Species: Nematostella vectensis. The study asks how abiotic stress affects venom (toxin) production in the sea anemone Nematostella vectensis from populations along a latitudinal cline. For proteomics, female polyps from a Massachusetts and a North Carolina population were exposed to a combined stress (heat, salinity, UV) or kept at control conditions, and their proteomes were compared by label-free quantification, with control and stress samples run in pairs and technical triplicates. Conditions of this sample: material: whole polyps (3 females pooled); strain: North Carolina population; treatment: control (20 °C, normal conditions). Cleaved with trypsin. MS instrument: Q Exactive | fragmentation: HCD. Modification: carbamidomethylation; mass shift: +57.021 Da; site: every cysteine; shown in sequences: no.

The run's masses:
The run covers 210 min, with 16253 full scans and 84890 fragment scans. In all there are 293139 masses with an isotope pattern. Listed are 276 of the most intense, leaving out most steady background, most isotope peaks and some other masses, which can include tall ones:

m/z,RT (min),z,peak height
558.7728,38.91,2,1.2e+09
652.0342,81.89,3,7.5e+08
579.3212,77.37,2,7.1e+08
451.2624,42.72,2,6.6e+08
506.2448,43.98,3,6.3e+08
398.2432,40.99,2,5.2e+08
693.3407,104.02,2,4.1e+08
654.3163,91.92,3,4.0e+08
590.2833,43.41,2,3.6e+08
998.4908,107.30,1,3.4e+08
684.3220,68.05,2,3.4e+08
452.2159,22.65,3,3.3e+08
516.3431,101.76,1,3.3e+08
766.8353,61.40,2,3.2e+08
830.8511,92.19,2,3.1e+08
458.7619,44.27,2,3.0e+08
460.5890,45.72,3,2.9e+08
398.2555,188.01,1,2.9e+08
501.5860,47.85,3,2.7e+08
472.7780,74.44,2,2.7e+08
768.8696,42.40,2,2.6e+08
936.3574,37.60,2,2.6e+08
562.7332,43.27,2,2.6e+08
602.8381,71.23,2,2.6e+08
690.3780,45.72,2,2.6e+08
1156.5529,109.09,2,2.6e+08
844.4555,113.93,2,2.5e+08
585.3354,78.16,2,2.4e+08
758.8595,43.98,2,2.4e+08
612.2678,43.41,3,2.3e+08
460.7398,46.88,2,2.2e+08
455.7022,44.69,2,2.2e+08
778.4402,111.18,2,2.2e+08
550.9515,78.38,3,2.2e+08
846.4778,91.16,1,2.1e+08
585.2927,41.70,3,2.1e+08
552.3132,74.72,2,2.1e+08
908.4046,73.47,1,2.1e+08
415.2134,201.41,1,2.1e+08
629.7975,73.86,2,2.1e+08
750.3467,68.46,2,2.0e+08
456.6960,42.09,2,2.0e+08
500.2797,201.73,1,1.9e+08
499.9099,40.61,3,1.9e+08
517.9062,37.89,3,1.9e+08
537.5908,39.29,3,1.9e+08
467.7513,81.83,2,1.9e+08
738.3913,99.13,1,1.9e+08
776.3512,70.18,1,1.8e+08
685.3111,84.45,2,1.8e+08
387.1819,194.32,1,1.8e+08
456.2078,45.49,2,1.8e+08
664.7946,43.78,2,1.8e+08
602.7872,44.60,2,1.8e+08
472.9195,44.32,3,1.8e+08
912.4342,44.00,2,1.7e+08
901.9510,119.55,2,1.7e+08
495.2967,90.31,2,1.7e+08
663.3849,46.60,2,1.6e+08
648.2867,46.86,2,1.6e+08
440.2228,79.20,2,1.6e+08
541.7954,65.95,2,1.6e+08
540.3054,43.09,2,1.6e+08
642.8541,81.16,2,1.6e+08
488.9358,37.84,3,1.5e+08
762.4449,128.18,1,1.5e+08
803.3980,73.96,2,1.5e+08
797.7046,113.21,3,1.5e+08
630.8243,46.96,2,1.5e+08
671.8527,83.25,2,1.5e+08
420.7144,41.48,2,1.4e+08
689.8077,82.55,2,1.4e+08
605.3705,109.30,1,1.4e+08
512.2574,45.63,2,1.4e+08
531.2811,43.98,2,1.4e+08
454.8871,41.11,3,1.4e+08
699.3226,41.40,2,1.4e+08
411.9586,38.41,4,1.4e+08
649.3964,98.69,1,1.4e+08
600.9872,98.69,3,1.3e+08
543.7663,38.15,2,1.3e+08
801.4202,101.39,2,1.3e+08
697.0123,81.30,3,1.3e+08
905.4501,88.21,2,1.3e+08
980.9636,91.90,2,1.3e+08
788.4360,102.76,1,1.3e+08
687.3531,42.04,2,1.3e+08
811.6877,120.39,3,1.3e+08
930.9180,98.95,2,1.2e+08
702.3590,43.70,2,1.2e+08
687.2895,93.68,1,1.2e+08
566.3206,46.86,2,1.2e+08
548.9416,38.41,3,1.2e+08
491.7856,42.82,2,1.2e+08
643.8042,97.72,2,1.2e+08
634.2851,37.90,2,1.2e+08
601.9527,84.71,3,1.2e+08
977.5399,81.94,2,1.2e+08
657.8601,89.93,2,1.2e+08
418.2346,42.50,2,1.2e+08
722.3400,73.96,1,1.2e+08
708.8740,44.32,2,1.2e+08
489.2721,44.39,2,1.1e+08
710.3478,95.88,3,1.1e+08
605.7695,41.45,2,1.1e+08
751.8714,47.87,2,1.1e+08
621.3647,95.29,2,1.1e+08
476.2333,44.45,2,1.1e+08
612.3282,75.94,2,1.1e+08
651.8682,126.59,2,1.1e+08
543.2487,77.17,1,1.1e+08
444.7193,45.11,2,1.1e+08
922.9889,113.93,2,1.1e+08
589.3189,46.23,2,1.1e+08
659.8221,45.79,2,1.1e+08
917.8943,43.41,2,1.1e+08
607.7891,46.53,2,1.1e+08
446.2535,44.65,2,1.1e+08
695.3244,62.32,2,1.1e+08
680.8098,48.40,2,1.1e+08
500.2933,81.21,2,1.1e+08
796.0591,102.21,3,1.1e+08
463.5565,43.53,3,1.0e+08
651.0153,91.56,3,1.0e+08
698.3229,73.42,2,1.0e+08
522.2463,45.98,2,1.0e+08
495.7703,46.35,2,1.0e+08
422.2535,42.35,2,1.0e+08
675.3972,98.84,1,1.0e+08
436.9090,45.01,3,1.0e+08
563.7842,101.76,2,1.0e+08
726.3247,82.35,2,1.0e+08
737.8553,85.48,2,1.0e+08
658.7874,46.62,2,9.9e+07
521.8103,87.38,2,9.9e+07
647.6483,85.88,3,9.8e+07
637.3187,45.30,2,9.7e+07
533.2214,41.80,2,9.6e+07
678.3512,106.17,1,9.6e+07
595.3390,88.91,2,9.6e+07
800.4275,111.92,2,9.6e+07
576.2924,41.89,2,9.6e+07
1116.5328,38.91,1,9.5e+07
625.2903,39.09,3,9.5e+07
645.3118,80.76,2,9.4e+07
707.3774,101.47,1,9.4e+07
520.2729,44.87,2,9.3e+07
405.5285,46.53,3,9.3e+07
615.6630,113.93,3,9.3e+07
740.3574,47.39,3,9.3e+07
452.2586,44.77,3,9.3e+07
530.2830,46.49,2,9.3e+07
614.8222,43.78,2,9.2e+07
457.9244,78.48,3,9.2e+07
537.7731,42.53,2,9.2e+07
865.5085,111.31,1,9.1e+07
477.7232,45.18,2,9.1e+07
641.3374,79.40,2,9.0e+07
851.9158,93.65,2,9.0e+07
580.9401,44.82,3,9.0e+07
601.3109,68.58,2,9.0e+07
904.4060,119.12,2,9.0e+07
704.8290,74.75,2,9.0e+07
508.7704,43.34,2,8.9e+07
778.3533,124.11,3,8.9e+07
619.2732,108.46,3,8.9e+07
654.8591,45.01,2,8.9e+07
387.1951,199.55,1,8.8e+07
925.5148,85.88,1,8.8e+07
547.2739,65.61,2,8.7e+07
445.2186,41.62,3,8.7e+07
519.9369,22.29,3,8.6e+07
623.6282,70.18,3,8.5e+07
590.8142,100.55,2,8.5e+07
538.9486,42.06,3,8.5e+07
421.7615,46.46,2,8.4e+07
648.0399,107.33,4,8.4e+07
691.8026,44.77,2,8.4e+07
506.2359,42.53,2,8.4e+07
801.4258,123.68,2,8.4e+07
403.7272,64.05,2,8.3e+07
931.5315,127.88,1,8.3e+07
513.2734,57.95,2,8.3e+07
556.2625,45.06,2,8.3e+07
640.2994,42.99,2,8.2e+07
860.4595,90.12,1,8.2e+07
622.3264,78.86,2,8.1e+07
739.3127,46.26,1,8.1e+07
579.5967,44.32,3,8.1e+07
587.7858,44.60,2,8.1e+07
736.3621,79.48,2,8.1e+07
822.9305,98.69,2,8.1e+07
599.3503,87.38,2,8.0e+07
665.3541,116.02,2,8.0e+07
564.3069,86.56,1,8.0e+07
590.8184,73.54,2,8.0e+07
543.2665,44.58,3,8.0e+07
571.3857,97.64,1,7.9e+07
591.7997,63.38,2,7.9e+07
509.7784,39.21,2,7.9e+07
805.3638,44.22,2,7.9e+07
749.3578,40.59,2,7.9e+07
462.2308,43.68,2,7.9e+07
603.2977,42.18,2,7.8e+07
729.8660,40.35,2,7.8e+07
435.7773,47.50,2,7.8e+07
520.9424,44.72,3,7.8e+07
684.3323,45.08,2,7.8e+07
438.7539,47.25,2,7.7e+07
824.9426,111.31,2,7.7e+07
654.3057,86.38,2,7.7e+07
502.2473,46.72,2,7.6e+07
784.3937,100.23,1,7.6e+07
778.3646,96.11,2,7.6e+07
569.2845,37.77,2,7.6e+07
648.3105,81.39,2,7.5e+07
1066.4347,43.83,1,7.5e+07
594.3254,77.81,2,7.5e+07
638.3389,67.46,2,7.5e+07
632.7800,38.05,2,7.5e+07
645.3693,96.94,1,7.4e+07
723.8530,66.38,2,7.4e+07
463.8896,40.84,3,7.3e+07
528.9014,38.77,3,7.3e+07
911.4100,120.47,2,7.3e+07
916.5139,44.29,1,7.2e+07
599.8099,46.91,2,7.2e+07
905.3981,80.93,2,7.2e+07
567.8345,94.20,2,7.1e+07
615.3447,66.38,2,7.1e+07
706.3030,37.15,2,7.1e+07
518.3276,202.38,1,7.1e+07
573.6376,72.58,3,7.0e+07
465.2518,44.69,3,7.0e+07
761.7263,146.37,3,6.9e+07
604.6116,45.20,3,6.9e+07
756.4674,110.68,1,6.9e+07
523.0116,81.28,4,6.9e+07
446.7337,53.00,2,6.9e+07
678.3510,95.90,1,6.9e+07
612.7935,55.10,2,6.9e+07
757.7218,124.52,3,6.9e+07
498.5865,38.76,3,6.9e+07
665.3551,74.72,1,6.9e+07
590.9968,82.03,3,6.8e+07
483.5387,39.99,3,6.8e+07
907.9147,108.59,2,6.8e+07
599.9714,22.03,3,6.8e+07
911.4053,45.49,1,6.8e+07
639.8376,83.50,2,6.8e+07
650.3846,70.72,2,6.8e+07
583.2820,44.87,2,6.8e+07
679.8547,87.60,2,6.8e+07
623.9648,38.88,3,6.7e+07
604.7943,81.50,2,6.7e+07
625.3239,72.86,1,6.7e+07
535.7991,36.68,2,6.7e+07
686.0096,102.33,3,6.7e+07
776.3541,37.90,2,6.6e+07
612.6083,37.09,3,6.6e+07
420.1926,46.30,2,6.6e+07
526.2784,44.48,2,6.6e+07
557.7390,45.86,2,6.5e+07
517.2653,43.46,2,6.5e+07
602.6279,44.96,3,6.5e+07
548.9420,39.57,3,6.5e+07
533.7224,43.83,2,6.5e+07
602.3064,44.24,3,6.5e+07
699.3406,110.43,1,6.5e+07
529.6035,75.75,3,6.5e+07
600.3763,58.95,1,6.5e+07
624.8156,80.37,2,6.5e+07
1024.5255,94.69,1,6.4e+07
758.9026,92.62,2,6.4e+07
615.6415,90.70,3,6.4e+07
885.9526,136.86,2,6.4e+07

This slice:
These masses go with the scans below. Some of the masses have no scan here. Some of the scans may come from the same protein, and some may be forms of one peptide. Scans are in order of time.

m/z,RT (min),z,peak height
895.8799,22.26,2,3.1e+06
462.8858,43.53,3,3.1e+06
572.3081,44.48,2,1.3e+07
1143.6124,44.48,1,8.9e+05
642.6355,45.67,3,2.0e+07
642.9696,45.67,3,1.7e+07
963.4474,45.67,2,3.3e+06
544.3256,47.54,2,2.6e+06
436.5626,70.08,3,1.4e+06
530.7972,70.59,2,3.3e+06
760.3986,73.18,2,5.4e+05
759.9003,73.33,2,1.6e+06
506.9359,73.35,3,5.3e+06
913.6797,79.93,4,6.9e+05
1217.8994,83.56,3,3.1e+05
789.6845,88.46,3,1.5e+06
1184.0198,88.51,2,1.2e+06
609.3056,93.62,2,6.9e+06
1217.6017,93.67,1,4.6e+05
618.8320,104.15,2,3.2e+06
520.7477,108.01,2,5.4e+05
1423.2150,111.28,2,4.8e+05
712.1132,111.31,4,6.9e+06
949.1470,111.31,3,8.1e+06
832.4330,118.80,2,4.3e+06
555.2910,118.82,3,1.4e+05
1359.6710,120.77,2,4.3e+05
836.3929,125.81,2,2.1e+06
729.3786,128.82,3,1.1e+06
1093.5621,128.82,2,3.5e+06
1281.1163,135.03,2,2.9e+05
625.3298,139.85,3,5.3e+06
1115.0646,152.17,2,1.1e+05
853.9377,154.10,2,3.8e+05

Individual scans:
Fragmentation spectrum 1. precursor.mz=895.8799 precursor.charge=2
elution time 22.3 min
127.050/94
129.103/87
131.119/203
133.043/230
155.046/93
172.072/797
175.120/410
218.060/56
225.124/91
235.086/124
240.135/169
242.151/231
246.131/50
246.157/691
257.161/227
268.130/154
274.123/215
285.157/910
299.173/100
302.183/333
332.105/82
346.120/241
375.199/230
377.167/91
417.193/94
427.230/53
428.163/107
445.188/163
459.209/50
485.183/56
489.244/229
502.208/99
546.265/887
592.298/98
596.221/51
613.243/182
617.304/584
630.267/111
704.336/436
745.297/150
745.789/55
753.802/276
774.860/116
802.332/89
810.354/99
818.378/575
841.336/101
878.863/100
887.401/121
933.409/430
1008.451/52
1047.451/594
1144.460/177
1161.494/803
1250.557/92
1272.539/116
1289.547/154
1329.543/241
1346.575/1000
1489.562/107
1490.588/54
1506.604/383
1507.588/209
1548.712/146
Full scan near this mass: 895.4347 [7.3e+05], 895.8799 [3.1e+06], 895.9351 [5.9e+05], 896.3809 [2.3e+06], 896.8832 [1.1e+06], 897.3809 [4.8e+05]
Sequences that fit:
1) GNLCGQNNDNSAGNEAR	0.99
Peak identities:
133.043 → imm(C(cam))
155.046 → b2-NH3
172.072 → b2
175.120 → y1
218.060 → int CG
246.157 → y2
257.161 → a3
268.130 → b3-NH3
274.123 → int LC
285.157 → b3
346.120 → int CGQ
375.199 → y3
417.193 → a4
428.163 → b4-NH3
445.188 → b4
485.183 → b5-NH3
489.244 → y4
502.208 → b5
546.265 → y5
613.243 → b6-NH3
617.304 → y6
630.267 → b6
704.336 → y7
745.297 → y14-NH3^2+
753.802 → y14^2+
810.354 → y15^2+
818.378 → y8
841.336 → b8-NH3
933.409 → y9
1047.451 → y10
1144.460 → y11-NH3
1161.494 → y11
1289.547 → y12
1329.543 → y13-NH3
1346.575 → y13
1489.562 → y14-NH3
1506.604 → y14

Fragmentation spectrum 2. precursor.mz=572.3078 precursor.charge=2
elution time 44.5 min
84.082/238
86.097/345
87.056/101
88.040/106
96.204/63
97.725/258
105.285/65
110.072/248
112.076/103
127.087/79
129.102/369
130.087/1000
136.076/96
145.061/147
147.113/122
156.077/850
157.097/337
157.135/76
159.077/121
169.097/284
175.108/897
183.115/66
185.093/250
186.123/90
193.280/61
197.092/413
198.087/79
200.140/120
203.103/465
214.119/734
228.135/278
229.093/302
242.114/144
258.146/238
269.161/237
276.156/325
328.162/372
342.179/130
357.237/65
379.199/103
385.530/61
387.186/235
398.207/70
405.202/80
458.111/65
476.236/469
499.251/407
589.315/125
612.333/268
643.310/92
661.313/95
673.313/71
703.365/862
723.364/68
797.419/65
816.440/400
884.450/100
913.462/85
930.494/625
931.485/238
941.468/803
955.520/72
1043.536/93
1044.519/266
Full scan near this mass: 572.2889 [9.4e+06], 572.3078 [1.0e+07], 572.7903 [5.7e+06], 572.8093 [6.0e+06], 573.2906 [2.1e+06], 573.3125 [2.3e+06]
Sequences that fit:
1) VNNLNIAEEK	0.99
Peak identities:
84.082 → imm(K-NH3)
86.097 → imm(L/I)
87.056 → imm(N)
129.102 → y1-H2O
130.087 → y1-NH3
147.113 → y1
186.123 → a2
197.092 → b2-NH3
200.140 → int NL-CO
214.119 → b2
228.135 → int NL
229.093 → int NN
258.146 → y2-H2O
276.156 → y2
328.162 → b3
342.179 → int NNL
387.186 → y3-H2O
405.202 → y3
476.236 → y4
589.315 → y5
703.365 → y6
816.440 → y7
913.462 → y8-NH3
930.494 → y8

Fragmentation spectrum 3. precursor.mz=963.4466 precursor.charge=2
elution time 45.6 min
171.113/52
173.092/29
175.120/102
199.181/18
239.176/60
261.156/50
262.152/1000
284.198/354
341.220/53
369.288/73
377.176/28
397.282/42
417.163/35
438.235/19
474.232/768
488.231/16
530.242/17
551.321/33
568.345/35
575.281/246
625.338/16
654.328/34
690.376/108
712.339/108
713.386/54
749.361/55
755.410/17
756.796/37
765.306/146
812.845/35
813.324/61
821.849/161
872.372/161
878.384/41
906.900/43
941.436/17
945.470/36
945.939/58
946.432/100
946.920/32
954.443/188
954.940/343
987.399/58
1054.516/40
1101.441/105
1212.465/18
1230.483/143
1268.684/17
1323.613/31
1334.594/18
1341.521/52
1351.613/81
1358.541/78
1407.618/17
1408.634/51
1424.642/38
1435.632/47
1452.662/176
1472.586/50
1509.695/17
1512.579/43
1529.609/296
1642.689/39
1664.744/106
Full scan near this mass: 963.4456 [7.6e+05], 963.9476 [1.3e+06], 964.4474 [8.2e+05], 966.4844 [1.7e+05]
Sequences that fit:
1) IGIIGNQENDCHTPDSR	0.99
Peak identities:
171.113 → b2
175.120 → y1
262.152 → y2
284.198 → b3
341.220 → int GIIG
369.288 → a4
377.176 → y3
397.282 → b4
474.232 → y4
551.321 → b6-NH3
568.345 → b6
575.281 → y5
712.339 → y6
756.796 → y13-NH3^2+
765.306 → y13^2+
812.845 → y14-H2O^2+
821.849 → y14^2+
872.372 → y7
878.384 → y15^2+
906.900 → y16^2+
954.443 → precursor-H2O^2+
954.940 → precursor-NH3^2+
987.399 → y8
1054.516 → b10
1101.441 → y9
1212.465 → y10-H2O
1230.483 → y10
1323.613 → a12
1334.594 → b12-NH3
1341.521 → y11-NH3
1351.613 → b12
1358.541 → y11
1435.632 → b13-NH3
1452.662 → b13
1472.586 → y12
1512.579 → y13-NH3
1529.609 → y13
1642.689 → y14
1664.744 → b15

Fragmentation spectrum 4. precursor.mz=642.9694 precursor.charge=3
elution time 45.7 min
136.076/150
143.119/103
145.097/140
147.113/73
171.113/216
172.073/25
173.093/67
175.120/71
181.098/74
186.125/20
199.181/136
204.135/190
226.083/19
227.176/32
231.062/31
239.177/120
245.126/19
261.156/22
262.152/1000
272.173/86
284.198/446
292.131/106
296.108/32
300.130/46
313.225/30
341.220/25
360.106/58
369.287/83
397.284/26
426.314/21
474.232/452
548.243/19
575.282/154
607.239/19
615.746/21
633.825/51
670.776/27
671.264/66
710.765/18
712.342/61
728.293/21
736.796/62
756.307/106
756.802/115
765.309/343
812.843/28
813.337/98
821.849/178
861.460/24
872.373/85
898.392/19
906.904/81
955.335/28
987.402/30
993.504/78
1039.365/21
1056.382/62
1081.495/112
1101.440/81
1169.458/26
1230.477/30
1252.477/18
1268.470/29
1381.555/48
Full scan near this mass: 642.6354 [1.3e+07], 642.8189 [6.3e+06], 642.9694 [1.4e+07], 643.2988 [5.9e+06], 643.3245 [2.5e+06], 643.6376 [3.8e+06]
Sequences that fit:
1) IGIIGNQENDCHTPDSR selected as M+1	0.99
Peak identities:
143.119 → a2
171.113 → b2
172.073 → int GN
175.120 → y1
199.181 → int II-CO
227.176 → int II
245.126 → y2-NH3
262.152 → y2
284.198 → b3
300.130 → int GNQ
341.220 → int GIIG
369.287 → a4
397.284 → b4
474.232 → y4
575.282 → y5
607.239 → y10-NH3^2+
615.746 → y10^2+
670.776 → y11-H2O^2+
671.264 → y11-NH3^2+
712.342 → y6
736.796 → y12^2+
756.307 → y13-H2O^2+
756.802 → y13-NH3^2+
765.309 → y13^2+
812.843 → y14-H2O^2+
813.337 → y14-NH3^2+
821.849 → y14^2+
872.373 → y7
898.392 → y16-NH3^2+
906.904 → y16^2+
987.402 → y8
1101.440 → y9
1230.477 → y10

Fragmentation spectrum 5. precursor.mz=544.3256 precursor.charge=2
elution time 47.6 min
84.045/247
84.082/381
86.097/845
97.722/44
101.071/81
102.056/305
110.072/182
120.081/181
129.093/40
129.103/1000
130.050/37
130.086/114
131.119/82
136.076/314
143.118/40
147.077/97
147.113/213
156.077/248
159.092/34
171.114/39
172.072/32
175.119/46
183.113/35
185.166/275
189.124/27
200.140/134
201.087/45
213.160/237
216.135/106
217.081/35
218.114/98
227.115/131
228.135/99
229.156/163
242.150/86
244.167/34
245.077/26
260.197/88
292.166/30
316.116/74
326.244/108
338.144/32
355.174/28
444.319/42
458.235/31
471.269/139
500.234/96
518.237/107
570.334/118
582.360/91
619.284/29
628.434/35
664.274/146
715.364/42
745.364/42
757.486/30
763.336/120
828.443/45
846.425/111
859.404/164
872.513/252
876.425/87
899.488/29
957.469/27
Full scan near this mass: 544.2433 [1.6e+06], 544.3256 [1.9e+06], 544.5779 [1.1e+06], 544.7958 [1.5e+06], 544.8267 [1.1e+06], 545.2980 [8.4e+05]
Sequences that fit:
1) SKDEALAILK	0.99
Peak identities:
84.045 → imm(E-H2O)
84.082 → imm(K-NH3)
86.097 → imm(L/I)
102.056 → imm(E)
129.103 → y1-H2O
130.086 → y1-NH3
147.113 → y1
216.135 → b2
260.197 → y2
316.116 → int DEA
444.319 → y4
471.269 → b9^2+
715.364 → b7
757.486 → y7
828.443 → b8
872.513 → y8

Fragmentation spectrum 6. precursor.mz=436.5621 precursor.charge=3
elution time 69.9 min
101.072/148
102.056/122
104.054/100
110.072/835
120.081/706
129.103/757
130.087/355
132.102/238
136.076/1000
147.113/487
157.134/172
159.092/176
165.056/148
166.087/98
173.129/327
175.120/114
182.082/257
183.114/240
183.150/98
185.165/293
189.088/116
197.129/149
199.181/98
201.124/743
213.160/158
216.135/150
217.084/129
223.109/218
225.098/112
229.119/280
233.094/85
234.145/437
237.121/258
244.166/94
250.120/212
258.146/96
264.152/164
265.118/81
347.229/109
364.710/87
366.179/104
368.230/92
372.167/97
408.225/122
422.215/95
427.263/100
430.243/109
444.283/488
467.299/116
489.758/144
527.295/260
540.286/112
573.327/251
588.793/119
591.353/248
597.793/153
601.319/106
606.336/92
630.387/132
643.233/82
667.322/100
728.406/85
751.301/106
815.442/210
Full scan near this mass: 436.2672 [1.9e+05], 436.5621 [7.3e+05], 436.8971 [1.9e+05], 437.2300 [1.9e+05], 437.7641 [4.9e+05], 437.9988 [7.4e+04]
Sequences that fit:
1) LDTYSHFPLSK	0.99
Peak identities:
110.072 → imm(H)
120.081 → imm(F)
129.103 → y1-H2O
130.087 → y1-NH3
136.076 → imm(Y)
147.113 → y1
189.088 → int DT-CO
201.124 → a2
216.135 → y2-H2O
217.084 → int DT
225.098 → int SH
229.119 → b2
234.145 → y2
265.118 → int TY
347.229 → y3
364.710 → y6^2+
372.167 → int SHF
408.225 → y7^2+
427.263 → y4-NH3
444.283 → y4
489.758 → y8^2+
540.286 → y9^2+
588.793 → y10-H2O^2+
591.353 → y5
597.793 → y10^2+
728.406 → y6
815.442 → y7

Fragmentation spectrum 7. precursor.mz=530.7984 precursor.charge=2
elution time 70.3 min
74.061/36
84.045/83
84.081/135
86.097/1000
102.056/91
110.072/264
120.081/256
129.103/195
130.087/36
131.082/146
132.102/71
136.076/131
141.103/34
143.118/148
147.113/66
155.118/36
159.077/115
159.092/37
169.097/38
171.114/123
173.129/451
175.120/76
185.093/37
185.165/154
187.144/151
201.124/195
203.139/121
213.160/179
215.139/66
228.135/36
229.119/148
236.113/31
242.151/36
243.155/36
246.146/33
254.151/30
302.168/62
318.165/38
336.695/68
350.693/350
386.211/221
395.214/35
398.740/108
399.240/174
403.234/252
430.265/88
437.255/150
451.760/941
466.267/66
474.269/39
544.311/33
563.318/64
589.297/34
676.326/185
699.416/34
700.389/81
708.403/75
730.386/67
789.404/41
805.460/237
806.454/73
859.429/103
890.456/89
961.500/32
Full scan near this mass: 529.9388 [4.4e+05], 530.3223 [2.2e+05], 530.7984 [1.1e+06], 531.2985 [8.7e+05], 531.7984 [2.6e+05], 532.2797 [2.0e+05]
Sequences that fit:
1) SAPPASLPHAL	0.99
Peak identities:
86.097 → imm(L/I)
110.072 → imm(H)
131.082 → a2
132.102 → y1
159.077 → b2
203.139 → y2
228.135 → a3
403.234 → y8^2+
437.255 → y4
451.760 → y9^2+
466.267 → int PPASL
563.318 → int PPASLP
708.403 → y7
805.460 → y8

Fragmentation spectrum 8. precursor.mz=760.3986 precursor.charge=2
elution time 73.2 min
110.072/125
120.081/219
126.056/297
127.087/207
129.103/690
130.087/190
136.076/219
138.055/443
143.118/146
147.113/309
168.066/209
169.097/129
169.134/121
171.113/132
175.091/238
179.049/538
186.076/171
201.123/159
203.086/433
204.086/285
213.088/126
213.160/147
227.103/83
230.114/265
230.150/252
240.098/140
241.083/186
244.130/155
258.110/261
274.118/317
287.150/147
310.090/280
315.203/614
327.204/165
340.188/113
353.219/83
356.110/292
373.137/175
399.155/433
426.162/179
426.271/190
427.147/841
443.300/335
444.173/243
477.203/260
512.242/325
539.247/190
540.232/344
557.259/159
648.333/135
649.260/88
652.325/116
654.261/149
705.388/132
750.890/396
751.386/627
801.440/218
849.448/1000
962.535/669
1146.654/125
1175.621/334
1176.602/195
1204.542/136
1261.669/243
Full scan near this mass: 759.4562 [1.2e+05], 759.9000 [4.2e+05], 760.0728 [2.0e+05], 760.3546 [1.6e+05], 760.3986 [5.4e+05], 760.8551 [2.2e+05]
Sequences that fit:
1) QEDALLGSFDKPAK selected as M+1	0.99
Peak identities:
120.081 → imm(F)
129.103 → y1-H2O
130.087 → y1-NH3
143.118 → int LG-CO
147.113 → y1
169.097 → int PA
171.113 → int LG
201.123 → y2-NH3
230.114 → a2
240.098 → b2-H2O
241.083 → b2-NH3
244.130 → int DK
258.110 → b2
315.203 → y3
356.110 → b3-NH3
373.137 → b3
426.162 → b4-H2O
426.271 → y4-NH3
427.147 → b4-NH3
443.300 → y4
444.173 → b4
539.247 → b5-H2O
540.232 → b5-NH3
557.259 → b5
652.325 → b6-H2O
705.388 → y6
750.890 → precursor-H2O^2+
751.386 → precursor-NH3^2+
849.448 → y8
962.535 → y9
1146.654 → y11

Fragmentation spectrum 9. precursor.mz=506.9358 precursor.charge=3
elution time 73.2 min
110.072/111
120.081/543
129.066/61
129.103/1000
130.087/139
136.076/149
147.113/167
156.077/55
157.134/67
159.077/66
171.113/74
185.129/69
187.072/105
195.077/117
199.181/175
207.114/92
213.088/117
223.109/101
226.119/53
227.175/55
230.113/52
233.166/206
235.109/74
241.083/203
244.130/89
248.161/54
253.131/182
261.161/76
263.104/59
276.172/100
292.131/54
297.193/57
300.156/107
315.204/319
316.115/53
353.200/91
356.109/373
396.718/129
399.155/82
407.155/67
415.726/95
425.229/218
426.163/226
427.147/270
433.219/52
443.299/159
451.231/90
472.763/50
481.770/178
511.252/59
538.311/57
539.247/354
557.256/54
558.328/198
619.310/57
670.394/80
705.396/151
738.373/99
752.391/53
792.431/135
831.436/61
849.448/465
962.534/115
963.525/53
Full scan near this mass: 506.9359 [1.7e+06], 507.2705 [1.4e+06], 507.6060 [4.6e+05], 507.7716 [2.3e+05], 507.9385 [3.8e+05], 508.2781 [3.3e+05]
Sequences that fit:
1) QEDALLGSFDKPAK	0.99
Peak identities:
120.081 → imm(F)
129.103 → y1-H2O
130.087 → y1-NH3
147.113 → y1
157.134 → int AL-CO
159.077 → int DA-CO
171.113 → int LG
185.129 → int AL
187.072 → int DA
199.181 → int LL-CO
207.114 → int SF-CO
227.175 → int LL
230.113 → a2
235.109 → int SF
241.083 → b2-NH3
244.130 → int DK
263.104 → int FD
292.131 → int GSF
297.193 → y3-H2O
300.156 → int DAL
315.204 → y3
316.115 → int EDA
353.200 → y6^2+
356.109 → b3-NH3
396.718 → y7^2+
407.155 → int GSFD
425.229 → y8^2+
426.163 → b4-H2O
427.147 → b4-NH3
443.299 → y4
472.763 → y9-H2O^2+
481.770 → y9^2+
538.311 → y10^2+
539.247 → b5-H2O
557.256 → b5
558.328 → y5
705.396 → y6
792.431 → y7
831.436 → y8-H2O
849.448 → y8
962.534 → y9

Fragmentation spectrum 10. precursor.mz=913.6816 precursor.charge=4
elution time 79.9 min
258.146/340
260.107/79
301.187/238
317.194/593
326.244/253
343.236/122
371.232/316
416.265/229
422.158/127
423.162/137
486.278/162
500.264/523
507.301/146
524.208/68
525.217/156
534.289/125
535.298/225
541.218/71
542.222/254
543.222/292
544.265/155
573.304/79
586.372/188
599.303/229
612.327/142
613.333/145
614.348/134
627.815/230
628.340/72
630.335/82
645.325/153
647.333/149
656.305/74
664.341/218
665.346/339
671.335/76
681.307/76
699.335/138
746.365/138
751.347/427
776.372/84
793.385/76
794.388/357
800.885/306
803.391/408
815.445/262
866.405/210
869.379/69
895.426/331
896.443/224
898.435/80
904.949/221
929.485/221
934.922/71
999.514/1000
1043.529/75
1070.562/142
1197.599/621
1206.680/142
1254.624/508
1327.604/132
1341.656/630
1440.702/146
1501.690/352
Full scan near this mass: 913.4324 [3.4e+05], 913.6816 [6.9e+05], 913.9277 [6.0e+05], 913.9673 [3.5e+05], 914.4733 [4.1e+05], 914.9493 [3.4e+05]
Sequences that fit:
1) YKDGNLQVCNGNEYVNVGGNAGQEAPVGTETNPGK selected as M+1	0.50
Peak identities:
258.146 → int VGT
301.187 → y3
500.264 → y10^2+
645.325 → y6
664.341 → y13^2+
746.365 → y7
776.372 → y16-H2O^2+
803.391 → y8
869.379 → b15-NH3^2+
934.922 → b16^2+
999.514 → y10
1070.562 → y11

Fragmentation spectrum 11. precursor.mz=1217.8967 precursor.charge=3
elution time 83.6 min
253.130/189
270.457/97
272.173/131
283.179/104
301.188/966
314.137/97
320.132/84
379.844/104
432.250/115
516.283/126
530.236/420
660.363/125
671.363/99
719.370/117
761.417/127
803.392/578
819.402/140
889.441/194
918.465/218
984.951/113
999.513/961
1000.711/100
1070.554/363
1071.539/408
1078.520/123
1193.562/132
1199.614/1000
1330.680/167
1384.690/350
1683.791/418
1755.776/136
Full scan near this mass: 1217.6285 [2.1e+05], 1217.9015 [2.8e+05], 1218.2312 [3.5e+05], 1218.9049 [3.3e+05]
Sequences that fit:
1) YKDGNLQVCN(+0.98)GNEYVNVGGNAGQEAPVGTETNPGK	0.70
2) YKDGNLQVCNGN(+0.98)EYVNVGGNAGQEAPVGTETNPGK	0.20
Peak identities under the best match:
283.179 → y3-H2O
301.188 → y3
516.283 → y5
719.370 → y15-H2O^2+
803.392 → y8
819.402 → b7
918.465 → b8
984.951 → b17^2+
999.513 → y10
1070.554 → y11
1078.520 → b9
1199.614 → y12
1384.690 → y14
1683.791 → y18
1755.776 → b15

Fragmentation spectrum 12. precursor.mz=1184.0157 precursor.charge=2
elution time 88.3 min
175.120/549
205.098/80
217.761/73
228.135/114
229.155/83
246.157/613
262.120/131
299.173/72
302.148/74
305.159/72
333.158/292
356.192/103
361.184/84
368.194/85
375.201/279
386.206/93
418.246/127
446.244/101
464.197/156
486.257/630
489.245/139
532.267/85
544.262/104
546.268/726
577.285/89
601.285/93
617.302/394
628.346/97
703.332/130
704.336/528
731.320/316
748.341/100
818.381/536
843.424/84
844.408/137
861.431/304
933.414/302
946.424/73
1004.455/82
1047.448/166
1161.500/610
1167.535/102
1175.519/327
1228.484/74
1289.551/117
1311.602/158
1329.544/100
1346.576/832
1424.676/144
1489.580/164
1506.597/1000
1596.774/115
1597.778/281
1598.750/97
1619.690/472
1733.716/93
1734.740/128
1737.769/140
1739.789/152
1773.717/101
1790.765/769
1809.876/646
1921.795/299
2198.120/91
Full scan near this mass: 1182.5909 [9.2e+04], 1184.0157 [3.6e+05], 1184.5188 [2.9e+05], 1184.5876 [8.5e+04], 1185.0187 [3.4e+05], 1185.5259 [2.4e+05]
Relative to scan 1, the neutral mass is about 576.27 Da heavier. The peaks in common include scan 1's y7, y8, y9, y10, y11, y12, y13 and y14. Shifted by that mass: that scan's b2 to 748.341 (b8 here), b3 to 861.431 (b9 here).
Sequences that fit:
1) IGFGAMGNLCGQNNDNSAGNEAR	0.90
Peak identities:
175.120 → y1
205.098 → int GF
228.135 → int NL
246.157 → y2
262.120 → int GFG
333.158 → int GFGA
375.201 → b4
418.246 → a5
446.244 → b5
489.245 → y4
546.268 → y5
577.285 → b6
617.302 → y6
704.336 → y7
731.320 → b8-NH3
748.341 → b8
818.381 → y8
843.424 → b9-H2O
844.408 → b9-NH3
861.431 → b9
933.414 → y9
1047.448 → y10
1161.500 → y11
1175.519 → precursor-NH3^2+
1289.551 → y12
1329.544 → y13-NH3
1346.576 → y13
1489.580 → y14-NH3
1506.597 → y14
1619.690 → y15
1733.716 → y16
1773.717 → y17-NH3
1790.765 → y17
1921.795 → y18

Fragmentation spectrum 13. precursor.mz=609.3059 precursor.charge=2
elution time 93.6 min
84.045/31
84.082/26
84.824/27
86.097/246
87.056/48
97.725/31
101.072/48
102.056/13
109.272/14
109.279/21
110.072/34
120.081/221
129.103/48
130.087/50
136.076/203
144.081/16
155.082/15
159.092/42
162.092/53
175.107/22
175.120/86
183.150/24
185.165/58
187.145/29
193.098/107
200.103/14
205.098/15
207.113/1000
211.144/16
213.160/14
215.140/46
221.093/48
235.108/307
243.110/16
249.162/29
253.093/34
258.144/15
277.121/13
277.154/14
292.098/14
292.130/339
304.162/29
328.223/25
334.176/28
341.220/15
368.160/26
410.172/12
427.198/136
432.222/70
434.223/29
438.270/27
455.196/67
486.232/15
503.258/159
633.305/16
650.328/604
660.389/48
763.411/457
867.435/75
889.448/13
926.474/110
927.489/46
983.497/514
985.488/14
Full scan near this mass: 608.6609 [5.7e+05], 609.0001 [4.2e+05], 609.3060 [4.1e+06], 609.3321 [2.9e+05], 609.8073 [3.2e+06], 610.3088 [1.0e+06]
Sequences that fit:
1) SFGYIFAQER	0.99
Peak identities:
84.045 → imm(E-H2O)
86.097 → imm(L/I)
101.072 → imm(Q)
102.056 → imm(E)
120.081 → imm(F)
136.076 → imm(Y)
175.120 → y1
193.098 → int GY-CO
200.103 → int AQ
205.098 → int FG
207.113 → a2
221.093 → int GY
235.108 → b2
249.162 → int YI-CO
277.154 → int YI
292.130 → b3
304.162 → y2
334.176 → int GYI
368.160 → int FGY
427.198 → a4
432.222 → y3
455.196 → b4
486.232 → y4-NH3
503.258 → y4
633.305 → y5-NH3
650.328 → y5
763.411 → y6
926.474 → y7
983.497 → y8

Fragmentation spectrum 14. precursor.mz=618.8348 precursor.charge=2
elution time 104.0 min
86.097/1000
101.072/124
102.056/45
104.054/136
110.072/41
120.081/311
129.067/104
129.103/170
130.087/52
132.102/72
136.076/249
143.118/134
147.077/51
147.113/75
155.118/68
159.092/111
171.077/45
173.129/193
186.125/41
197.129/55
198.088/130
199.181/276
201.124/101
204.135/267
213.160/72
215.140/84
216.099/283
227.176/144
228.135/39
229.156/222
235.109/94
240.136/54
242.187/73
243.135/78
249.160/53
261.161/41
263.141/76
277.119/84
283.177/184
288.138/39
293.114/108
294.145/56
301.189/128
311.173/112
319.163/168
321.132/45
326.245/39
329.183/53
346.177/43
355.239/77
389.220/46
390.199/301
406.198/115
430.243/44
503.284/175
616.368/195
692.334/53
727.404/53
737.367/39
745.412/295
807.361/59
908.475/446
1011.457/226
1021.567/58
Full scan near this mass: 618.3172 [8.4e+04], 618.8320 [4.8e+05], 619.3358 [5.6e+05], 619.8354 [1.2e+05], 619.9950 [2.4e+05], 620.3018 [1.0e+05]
Sequences that fit:
1) AGSLYELIADGK	0.99
Peak identities:
86.097 → imm(L/I)
101.072 → a2
102.056 → imm(E)
129.067 → b2
129.103 → y1-H2O
130.087 → y1-NH3
136.076 → imm(Y)
147.113 → y1
173.129 → int SL-CO
186.125 → y2-H2O
198.088 → b3-H2O
199.181 → int LI-CO
201.124 → int SL
204.135 → y2
215.140 → int EL-CO
216.099 → b3
227.176 → int LI
243.135 → int EL
293.114 → int YE
301.189 → a4
311.173 → b4-H2O
319.163 → y3
329.183 → b4
390.199 → y4
406.198 → int LYE
503.284 → y5
616.368 → y6
727.404 → y7-H2O
745.412 → y7
908.475 → y8
1021.567 → y9

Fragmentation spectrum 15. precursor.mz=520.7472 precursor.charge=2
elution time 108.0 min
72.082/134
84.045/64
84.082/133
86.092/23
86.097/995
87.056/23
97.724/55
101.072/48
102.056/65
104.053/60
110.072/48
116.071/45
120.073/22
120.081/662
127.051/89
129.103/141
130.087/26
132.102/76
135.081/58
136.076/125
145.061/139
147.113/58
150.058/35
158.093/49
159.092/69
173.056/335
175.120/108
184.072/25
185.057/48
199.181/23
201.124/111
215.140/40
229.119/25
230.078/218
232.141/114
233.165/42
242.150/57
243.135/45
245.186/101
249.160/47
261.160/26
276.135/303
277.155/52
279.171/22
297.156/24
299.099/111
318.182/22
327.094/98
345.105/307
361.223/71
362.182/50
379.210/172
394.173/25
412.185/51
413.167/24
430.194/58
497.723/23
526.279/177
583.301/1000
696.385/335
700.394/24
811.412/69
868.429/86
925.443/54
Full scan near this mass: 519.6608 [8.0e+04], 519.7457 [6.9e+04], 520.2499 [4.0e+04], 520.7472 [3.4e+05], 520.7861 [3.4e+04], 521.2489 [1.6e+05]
Sequences that fit:
1) N(+0.98)GGDLGFFGR	0.99
Peak identities:
86.097 → imm(L/I)
120.081 → imm(F)
145.061 → a2
158.093 → y1-NH3
173.056 → b2
175.120 → y1
201.124 → int DL-CO
229.119 → int DL
230.078 → b3
232.141 → y2
318.182 → int LGF
327.094 → b4-H2O
345.105 → b4
362.182 → y3-NH3
379.210 → y3
526.279 → y4
583.301 → y5
696.385 → y6
811.412 → y7
868.429 → y8

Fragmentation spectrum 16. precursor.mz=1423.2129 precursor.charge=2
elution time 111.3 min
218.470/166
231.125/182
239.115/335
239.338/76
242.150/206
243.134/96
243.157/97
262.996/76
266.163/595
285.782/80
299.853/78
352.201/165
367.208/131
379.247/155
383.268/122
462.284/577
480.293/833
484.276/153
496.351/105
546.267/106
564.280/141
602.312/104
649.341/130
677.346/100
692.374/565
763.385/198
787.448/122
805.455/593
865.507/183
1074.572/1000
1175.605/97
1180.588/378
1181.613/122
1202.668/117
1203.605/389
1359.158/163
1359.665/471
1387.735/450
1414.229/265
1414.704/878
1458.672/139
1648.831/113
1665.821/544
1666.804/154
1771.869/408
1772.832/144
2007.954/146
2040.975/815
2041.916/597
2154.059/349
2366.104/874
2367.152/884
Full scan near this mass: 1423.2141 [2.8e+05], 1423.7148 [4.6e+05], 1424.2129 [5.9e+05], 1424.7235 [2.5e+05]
Sequences that fit:
1) KHTLPDLPYDYDALEPTINTEIMR	0.99
Peak identities:
239.115 → int HT
243.134 → int LE
266.163 → b2
352.201 → int HTL
367.208 → b3
462.284 → b4-H2O
480.293 → b4
649.341 → y5
692.374 → b6
763.385 → y6
787.448 → b7-H2O
805.455 → b7
1074.572 → y9
1180.588 → b10
1203.605 → y10
1359.158 → y23^2+
1359.665 → y23^2+ isotope
1387.735 → y12
1414.229 → precursor-H2O^2+
1414.704 → precursor-NH3^2+
1458.672 → b12
1665.821 → y14
1771.869 → b15
2040.975 → y17
2154.059 → y18
2366.104 → y20

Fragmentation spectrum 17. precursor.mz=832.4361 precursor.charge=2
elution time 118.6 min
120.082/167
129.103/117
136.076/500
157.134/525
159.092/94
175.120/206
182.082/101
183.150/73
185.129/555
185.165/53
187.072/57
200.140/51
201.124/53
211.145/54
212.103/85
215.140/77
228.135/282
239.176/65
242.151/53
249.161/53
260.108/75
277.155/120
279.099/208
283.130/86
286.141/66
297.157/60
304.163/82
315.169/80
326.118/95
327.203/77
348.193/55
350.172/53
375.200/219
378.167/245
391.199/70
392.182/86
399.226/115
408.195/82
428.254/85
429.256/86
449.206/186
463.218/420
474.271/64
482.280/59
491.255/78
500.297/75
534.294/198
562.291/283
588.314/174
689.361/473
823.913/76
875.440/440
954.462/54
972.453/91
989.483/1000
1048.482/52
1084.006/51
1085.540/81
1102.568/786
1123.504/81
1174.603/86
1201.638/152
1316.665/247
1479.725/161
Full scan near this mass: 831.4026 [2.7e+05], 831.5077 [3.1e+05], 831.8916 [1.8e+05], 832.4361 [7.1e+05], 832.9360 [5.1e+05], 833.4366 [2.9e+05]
Sequences that fit:
1) AIYDVINWTNVAER	0.99
Peak identities:
136.076 → imm(Y)
157.134 → a2
159.092 → imm(W)
175.120 → y1
185.129 → b2
200.140 → int IN-CO
228.135 → int IN
249.161 → int IY-CO
277.155 → int IY
279.099 → int YD
297.157 → int TNV-H2O
304.163 → y2
315.169 → int TNV
327.203 → int VIN
348.193 → b3
375.200 → y3
378.167 → int YDV
392.182 → int IYD
463.218 → b4
474.271 → y4
491.255 → int IYDV
534.294 → a5
562.291 → b5
588.314 → y5
689.361 → y6
823.913 → precursor-NH3^2+
875.440 → y7
972.453 → y8-NH3
989.483 → y8
1085.540 → y9-NH3
1102.568 → y9
1201.638 → y10
1316.665 → y11
1479.725 → y12

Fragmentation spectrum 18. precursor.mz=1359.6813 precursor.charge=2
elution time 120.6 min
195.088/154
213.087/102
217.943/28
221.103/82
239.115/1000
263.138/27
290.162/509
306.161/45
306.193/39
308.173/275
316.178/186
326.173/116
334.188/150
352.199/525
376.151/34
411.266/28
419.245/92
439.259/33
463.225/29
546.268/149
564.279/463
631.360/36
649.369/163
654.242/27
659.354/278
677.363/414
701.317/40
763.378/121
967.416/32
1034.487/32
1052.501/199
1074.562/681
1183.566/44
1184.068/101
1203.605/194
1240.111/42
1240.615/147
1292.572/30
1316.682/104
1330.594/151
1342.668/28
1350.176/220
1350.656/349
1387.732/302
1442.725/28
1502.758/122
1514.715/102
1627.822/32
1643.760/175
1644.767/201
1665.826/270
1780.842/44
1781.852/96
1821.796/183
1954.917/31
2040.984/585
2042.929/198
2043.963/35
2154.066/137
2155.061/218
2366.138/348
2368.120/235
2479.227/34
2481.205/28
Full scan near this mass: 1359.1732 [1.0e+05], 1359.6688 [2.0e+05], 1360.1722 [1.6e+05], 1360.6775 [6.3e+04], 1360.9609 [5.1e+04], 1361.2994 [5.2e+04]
Sequences that fit:
1) HTLPDLPYDYDALEPTINTEIMR selected as M+1	0.90
Peak identities:
213.087 → int PD
221.103 → b2-H2O
239.115 → b2
306.161 → y2
326.173 → int LPD
334.188 → b3-H2O
352.199 → b3
376.151 → int PYD
419.245 → y3
439.259 → int LPDL
546.268 → b5-H2O
564.279 → b5
649.369 → a6
654.242 → int PYDYD
659.354 → b6-H2O
677.363 → b6
701.317 → b12^2+
763.378 → y6
1034.487 → b9-H2O
1052.501 → b9
1074.562 → y9
1183.566 → y20^2+
1184.068 → y20^2+ isotope
1203.605 → y10
1240.111 → y21^2+
1240.615 → y21^2+ isotope
1316.682 → y11
1330.594 → b11
1350.176 → precursor-H2O^2+
1350.656 → precursor-NH3^2+
1387.732 → y12
1502.758 → y13
1514.715 → b13
1643.760 → b14
1644.767 → b14 isotope
1665.826 → y14
1780.842 → y15
1781.852 → y15 isotope
2040.984 → y17
2154.066 → y18
2155.061 → y18 isotope
2366.138 → y20
2479.227 → y21

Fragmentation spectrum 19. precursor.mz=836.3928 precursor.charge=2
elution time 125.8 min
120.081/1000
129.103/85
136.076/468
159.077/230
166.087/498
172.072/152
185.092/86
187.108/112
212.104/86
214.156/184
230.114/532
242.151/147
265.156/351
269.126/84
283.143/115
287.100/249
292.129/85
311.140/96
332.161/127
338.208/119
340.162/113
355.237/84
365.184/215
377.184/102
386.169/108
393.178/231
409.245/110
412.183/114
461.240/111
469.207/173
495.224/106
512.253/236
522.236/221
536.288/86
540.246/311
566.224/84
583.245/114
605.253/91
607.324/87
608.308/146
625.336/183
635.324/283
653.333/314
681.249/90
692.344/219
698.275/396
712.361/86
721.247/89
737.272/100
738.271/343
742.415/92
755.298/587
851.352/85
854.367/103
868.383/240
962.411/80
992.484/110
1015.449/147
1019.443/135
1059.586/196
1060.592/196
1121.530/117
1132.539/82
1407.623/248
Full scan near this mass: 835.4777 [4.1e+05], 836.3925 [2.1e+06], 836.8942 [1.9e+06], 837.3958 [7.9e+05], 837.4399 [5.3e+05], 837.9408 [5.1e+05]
Sequences that fit:
1) TGFEANVENGIYFPN	0.80
Peak identities:
120.081 → imm(F)
136.076 → imm(Y)
159.077 → b2
212.104 → y2-H2O
230.114 → y2
377.184 → y3
522.236 → y4-H2O
540.246 → y4
653.333 → y5
962.411 → b9
1019.443 → b10
1132.539 → b11

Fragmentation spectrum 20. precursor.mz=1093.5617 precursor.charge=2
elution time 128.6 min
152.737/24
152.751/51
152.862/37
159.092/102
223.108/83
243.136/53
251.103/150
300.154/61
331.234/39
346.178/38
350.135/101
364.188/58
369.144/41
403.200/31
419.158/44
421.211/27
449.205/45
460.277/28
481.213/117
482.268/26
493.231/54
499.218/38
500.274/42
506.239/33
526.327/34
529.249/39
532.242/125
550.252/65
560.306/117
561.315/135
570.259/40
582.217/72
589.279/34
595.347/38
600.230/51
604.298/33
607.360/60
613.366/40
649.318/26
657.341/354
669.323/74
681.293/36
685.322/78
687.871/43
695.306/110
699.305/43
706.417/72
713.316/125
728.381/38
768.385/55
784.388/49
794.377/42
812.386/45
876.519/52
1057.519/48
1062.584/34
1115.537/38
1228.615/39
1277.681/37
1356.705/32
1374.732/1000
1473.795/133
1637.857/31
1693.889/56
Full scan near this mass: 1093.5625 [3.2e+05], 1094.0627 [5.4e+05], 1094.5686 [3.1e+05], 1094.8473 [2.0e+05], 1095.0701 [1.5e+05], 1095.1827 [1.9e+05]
Sequences that fit:
1) SYIEGYVPSQADAVVFEALK	0.99
Peak identities:
223.108 → a2
243.136 → int IE
251.103 → b2
300.154 → int IEG
331.234 → y3
346.178 → b3-H2O
350.135 → int EGY
364.188 → b3
449.205 → int EGYV
460.277 → y4
493.231 → b4
499.218 → int PSQAD
532.242 → b5-H2O
550.252 → b5
685.322 → a6
687.871 → y13^2+
695.306 → b6-H2O
706.417 → y6
713.316 → b6
784.388 → a7
794.377 → b7-H2O
812.386 → b7
876.519 → y8
1062.584 → y10
1277.681 → y12
1356.705 → y13-H2O
1374.732 → y13
1473.795 → y14
1693.889 → y16

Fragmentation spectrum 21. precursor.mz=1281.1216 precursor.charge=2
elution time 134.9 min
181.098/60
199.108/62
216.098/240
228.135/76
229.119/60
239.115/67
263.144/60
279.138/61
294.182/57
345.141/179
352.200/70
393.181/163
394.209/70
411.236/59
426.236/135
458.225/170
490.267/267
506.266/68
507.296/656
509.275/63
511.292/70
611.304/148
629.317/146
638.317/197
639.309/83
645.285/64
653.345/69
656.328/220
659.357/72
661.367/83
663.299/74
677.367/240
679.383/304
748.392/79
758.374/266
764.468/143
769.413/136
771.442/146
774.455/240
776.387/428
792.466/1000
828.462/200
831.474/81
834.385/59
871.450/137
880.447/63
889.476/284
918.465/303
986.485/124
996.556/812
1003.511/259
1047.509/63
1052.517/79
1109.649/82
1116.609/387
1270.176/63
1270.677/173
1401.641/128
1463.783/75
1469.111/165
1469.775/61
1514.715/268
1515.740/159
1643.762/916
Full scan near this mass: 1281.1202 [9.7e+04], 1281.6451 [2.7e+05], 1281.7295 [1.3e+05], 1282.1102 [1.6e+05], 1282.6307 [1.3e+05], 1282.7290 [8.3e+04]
Sequences that fit:
1) HTLPDLPYDYDALEPTINTEIM	0.90
Peak identities:
239.115 → b2
263.144 → y2
352.200 → b3
659.357 → b6-H2O
677.367 → b6
918.465 → y8
1047.509 → y9
1052.517 → b9
1401.641 → b12
1514.715 → b13
1643.762 → b14

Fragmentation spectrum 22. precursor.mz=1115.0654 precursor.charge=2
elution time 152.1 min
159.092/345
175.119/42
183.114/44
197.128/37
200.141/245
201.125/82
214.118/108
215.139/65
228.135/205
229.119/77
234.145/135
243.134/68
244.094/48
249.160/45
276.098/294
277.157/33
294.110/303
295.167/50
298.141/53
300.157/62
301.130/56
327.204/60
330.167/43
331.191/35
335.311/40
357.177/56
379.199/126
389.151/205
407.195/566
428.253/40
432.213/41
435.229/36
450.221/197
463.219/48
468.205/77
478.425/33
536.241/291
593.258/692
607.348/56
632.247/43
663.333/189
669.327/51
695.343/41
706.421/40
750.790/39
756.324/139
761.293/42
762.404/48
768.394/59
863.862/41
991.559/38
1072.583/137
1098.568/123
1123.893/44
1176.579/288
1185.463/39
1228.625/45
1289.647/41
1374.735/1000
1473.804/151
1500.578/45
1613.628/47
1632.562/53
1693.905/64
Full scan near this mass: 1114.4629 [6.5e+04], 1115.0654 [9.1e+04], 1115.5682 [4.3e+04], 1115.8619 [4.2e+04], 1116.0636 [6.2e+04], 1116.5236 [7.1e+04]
Sequences that fit:
1) (+43.01)-SYIEGYVPSQADAVVFEALK	0.40
Peak identities:
197.128 → int VP
215.139 → int IE-CO
243.134 → int IE
249.160 → int YI-CO
276.098 → b2-H2O
277.157 → int YI
294.110 → b2
300.157 → int IEG
357.177 → int ADAV
379.199 → a3
407.195 → b3
463.219 → int YIEG
536.241 → b4
593.258 → b5
607.348 → y5
706.421 → y6
756.324 → b6
991.559 → y9
1374.735 → y13
1473.804 → y14

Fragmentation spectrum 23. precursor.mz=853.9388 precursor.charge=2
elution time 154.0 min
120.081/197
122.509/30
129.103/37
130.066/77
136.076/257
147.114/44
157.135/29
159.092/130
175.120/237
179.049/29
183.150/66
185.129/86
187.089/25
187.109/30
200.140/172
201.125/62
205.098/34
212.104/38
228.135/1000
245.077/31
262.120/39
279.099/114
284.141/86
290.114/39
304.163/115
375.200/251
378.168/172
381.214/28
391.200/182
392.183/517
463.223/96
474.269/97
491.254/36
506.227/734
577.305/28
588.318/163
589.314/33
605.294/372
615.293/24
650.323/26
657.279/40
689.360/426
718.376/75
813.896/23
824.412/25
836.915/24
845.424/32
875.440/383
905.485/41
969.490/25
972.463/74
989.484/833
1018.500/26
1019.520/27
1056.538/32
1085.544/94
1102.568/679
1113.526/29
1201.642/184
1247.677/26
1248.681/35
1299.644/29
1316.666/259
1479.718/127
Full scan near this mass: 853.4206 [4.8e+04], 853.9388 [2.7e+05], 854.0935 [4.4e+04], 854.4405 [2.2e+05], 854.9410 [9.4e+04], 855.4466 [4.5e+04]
Against scan 17, this peptide measures about 43.01 Da heavier. The peaks in common include that scan's y5, y6, y7, y8, y9, y10, y11 and y12. Moved by the same mass: scan 17's b2 to 228.135, b3 to 391.200, b4 to 506.227, b5 to 605.294.
Sequences that fit:
1) (+43.01)-AIYDVINWTNVAER	0.90
Peak identities:
136.076 → imm(Y)
159.092 → imm(W)
175.120 → y1
200.140 → a2
228.135 → b2
279.099 → int YD
304.163 → y2
375.200 → y3
378.168 → int YDV
391.200 → b3
392.183 → int IYD
474.269 → y4
491.254 → int IYDV
506.227 → b4
588.318 → y5
605.294 → b5
650.323 → y11-NH3^2+
689.360 → y6
718.376 → b6
845.424 → precursor-NH3^2+
875.440 → y7
972.463 → y8-NH3
989.484 → y8
1018.500 → b8
1085.544 → y9-NH3
1102.568 → y9
1201.642 → y10
1299.644 → y11-NH3
1316.666 → y11
1479.718 → y12

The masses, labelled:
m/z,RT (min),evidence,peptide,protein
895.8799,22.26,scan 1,GNLCGQNNDNSAGNEAR,Fibrinogen C-terminal domain-containing protein (A7T1U4)
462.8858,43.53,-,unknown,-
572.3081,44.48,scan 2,VNNLNIAEEK,Superoxide dismutase (A7RHP7)
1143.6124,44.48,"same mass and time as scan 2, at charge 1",VNNLNIAEEK,Superoxide dismutase (A7RHP7)
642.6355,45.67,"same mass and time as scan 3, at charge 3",IGIIGNQENDCHTPDSR,Fibrinogen C-terminal domain-containing protein (A7T1U4)
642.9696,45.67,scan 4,IGIIGNQENDCHTPDSR selected as M+1,Fibrinogen C-terminal domain-containing protein (A7T1U4)
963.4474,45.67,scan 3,IGIIGNQENDCHTPDSR,Fibrinogen C-terminal domain-containing protein (A7T1U4)
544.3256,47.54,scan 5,SKDEALAILK,Peptidyl-prolyl cis-trans isomerase (A7SG38)
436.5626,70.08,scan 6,LDTYSHFPLSK,Fibrinogen C-terminal domain-containing protein (A7T1U4)
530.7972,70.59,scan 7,SAPPASLPHAL,Elongation factor 1 beta central acidic region eukaryote domain-containing protein (A7SQR0)
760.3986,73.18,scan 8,QEDALLGSFDKPAK selected as M+1,Fibrinogen C-terminal domain-containing protein (A7T1U4)
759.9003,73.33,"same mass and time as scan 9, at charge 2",QEDALLGSFDKPAK,Fibrinogen C-terminal domain-containing protein (A7T1U4)
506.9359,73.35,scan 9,QEDALLGSFDKPAK,Fibrinogen C-terminal domain-containing protein (A7T1U4)
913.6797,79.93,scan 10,YKDGNLQVCNGNEYVNVGGNAGQEAPVGTETNPGK selected as M+1 (only a guess),"Fibrinogen C-terminal domain-containing protein (A7T1U4), if the peptide is right"
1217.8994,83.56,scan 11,YKDGNLQVCN(+0.98)GNEYVNVGGNAGQEAPVGTETNPGK (uncertain),Fibrinogen C-terminal domain-containing protein (A7T1U4)
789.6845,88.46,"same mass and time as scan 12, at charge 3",IGFGAMGNLCGQNNDNSAGNEAR,Fibrinogen C-terminal domain-containing protein (A7T1U4)
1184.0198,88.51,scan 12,IGFGAMGNLCGQNNDNSAGNEAR,Fibrinogen C-terminal domain-containing protein (A7T1U4)
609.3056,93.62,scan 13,SFGYIFAQER,Fibrinogen C-terminal domain-containing protein (A7T1U4)
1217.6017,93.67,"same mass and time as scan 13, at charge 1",SFGYIFAQER,Fibrinogen C-terminal domain-containing protein (A7T1U4)
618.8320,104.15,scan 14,AGSLYELIADGK,Fibrinogen C-terminal domain-containing protein (A7T1U4)
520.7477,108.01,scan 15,N(+0.98)GGDLGFFGR,Peptidyl-prolyl cis-trans isomerase (A7SG38)
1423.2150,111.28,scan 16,KHTLPDLPYDYDALEPTINTEIMR,Superoxide dismutase (A7RHP7)
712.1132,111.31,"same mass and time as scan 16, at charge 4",KHTLPDLPYDYDALEPTINTEIMR,Superoxide dismutase (A7RHP7)
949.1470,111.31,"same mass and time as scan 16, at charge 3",KHTLPDLPYDYDALEPTINTEIMR,Superoxide dismutase (A7RHP7)
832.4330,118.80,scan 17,AIYDVINWTNVAER,Superoxide dismutase (A7RHP7)
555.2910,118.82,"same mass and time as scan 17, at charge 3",AIYDVINWTNVAER,Superoxide dismutase (A7RHP7)
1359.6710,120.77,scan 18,HTLPDLPYDYDALEPTINTEIMR selected as M+1,Superoxide dismutase (A7RHP7)
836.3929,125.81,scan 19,TGFEANVENGIYFPN (uncertain),"Fibrinogen C-terminal domain-containing protein (A7T1U4), if the peptide is right"
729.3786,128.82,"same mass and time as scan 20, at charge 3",SYIEGYVPSQADAVVFEALK,Elongation factor 1 beta central acidic region eukaryote domain-containing protein (A7SQR0)
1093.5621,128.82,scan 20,SYIEGYVPSQADAVVFEALK,Elongation factor 1 beta central acidic region eukaryote domain-containing protein (A7SQR0)
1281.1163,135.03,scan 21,HTLPDLPYDYDALEPTINTEIM,Superoxide dismutase (A7RHP7)
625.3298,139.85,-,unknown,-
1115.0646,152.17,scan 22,(+43.01)-SYIEGYVPSQADAVVFEALK (only a guess),"Elongation factor 1 beta central acidic region eukaryote domain-containing protein (A7SQR0), if the peptide is right"
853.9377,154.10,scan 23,(+43.01)-AIYDVINWTNVAER,Superoxide dismutase (A7RHP7)

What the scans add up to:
- Scans 1, 3, 4, 6, 8, 9, 11, 12, 13 and 14: 8 peptides of Fibrinogen C-terminal domain-containing protein (NEMVEDRAFT_v1g248548, A7T1U4). These scans cover residues 98-132, 215-225, 245-256, 304-343 and 355-378 of its 606 residues. Scans 10 and 19 may belong here too.
- Scans 2, 16, 17, 18, 21 and 23: 5 peptides of Superoxide dismutase (NEMVEDRAFT_v1g236349, A7RHP7). These scans cover residues 24-47, 58-67 and 202-215 of its 221 residues.
- Scans 5 and 15: 2 peptides of Peptidyl-prolyl cis-trans isomerase (NEMVEDRAFT_v1g170242, A7SG38). These scans cover residues 68-77 and 105-114 of its 150 residues.
- Scans 7 and 20: 2 peptides of Elongation factor 1 beta central acidic region eukaryote domain-containing protein (NEMVEDRAFT_v1g173281, A7SQR0). These scans cover residues 23-53 of its 165 residues. Scan 22 may belong here too.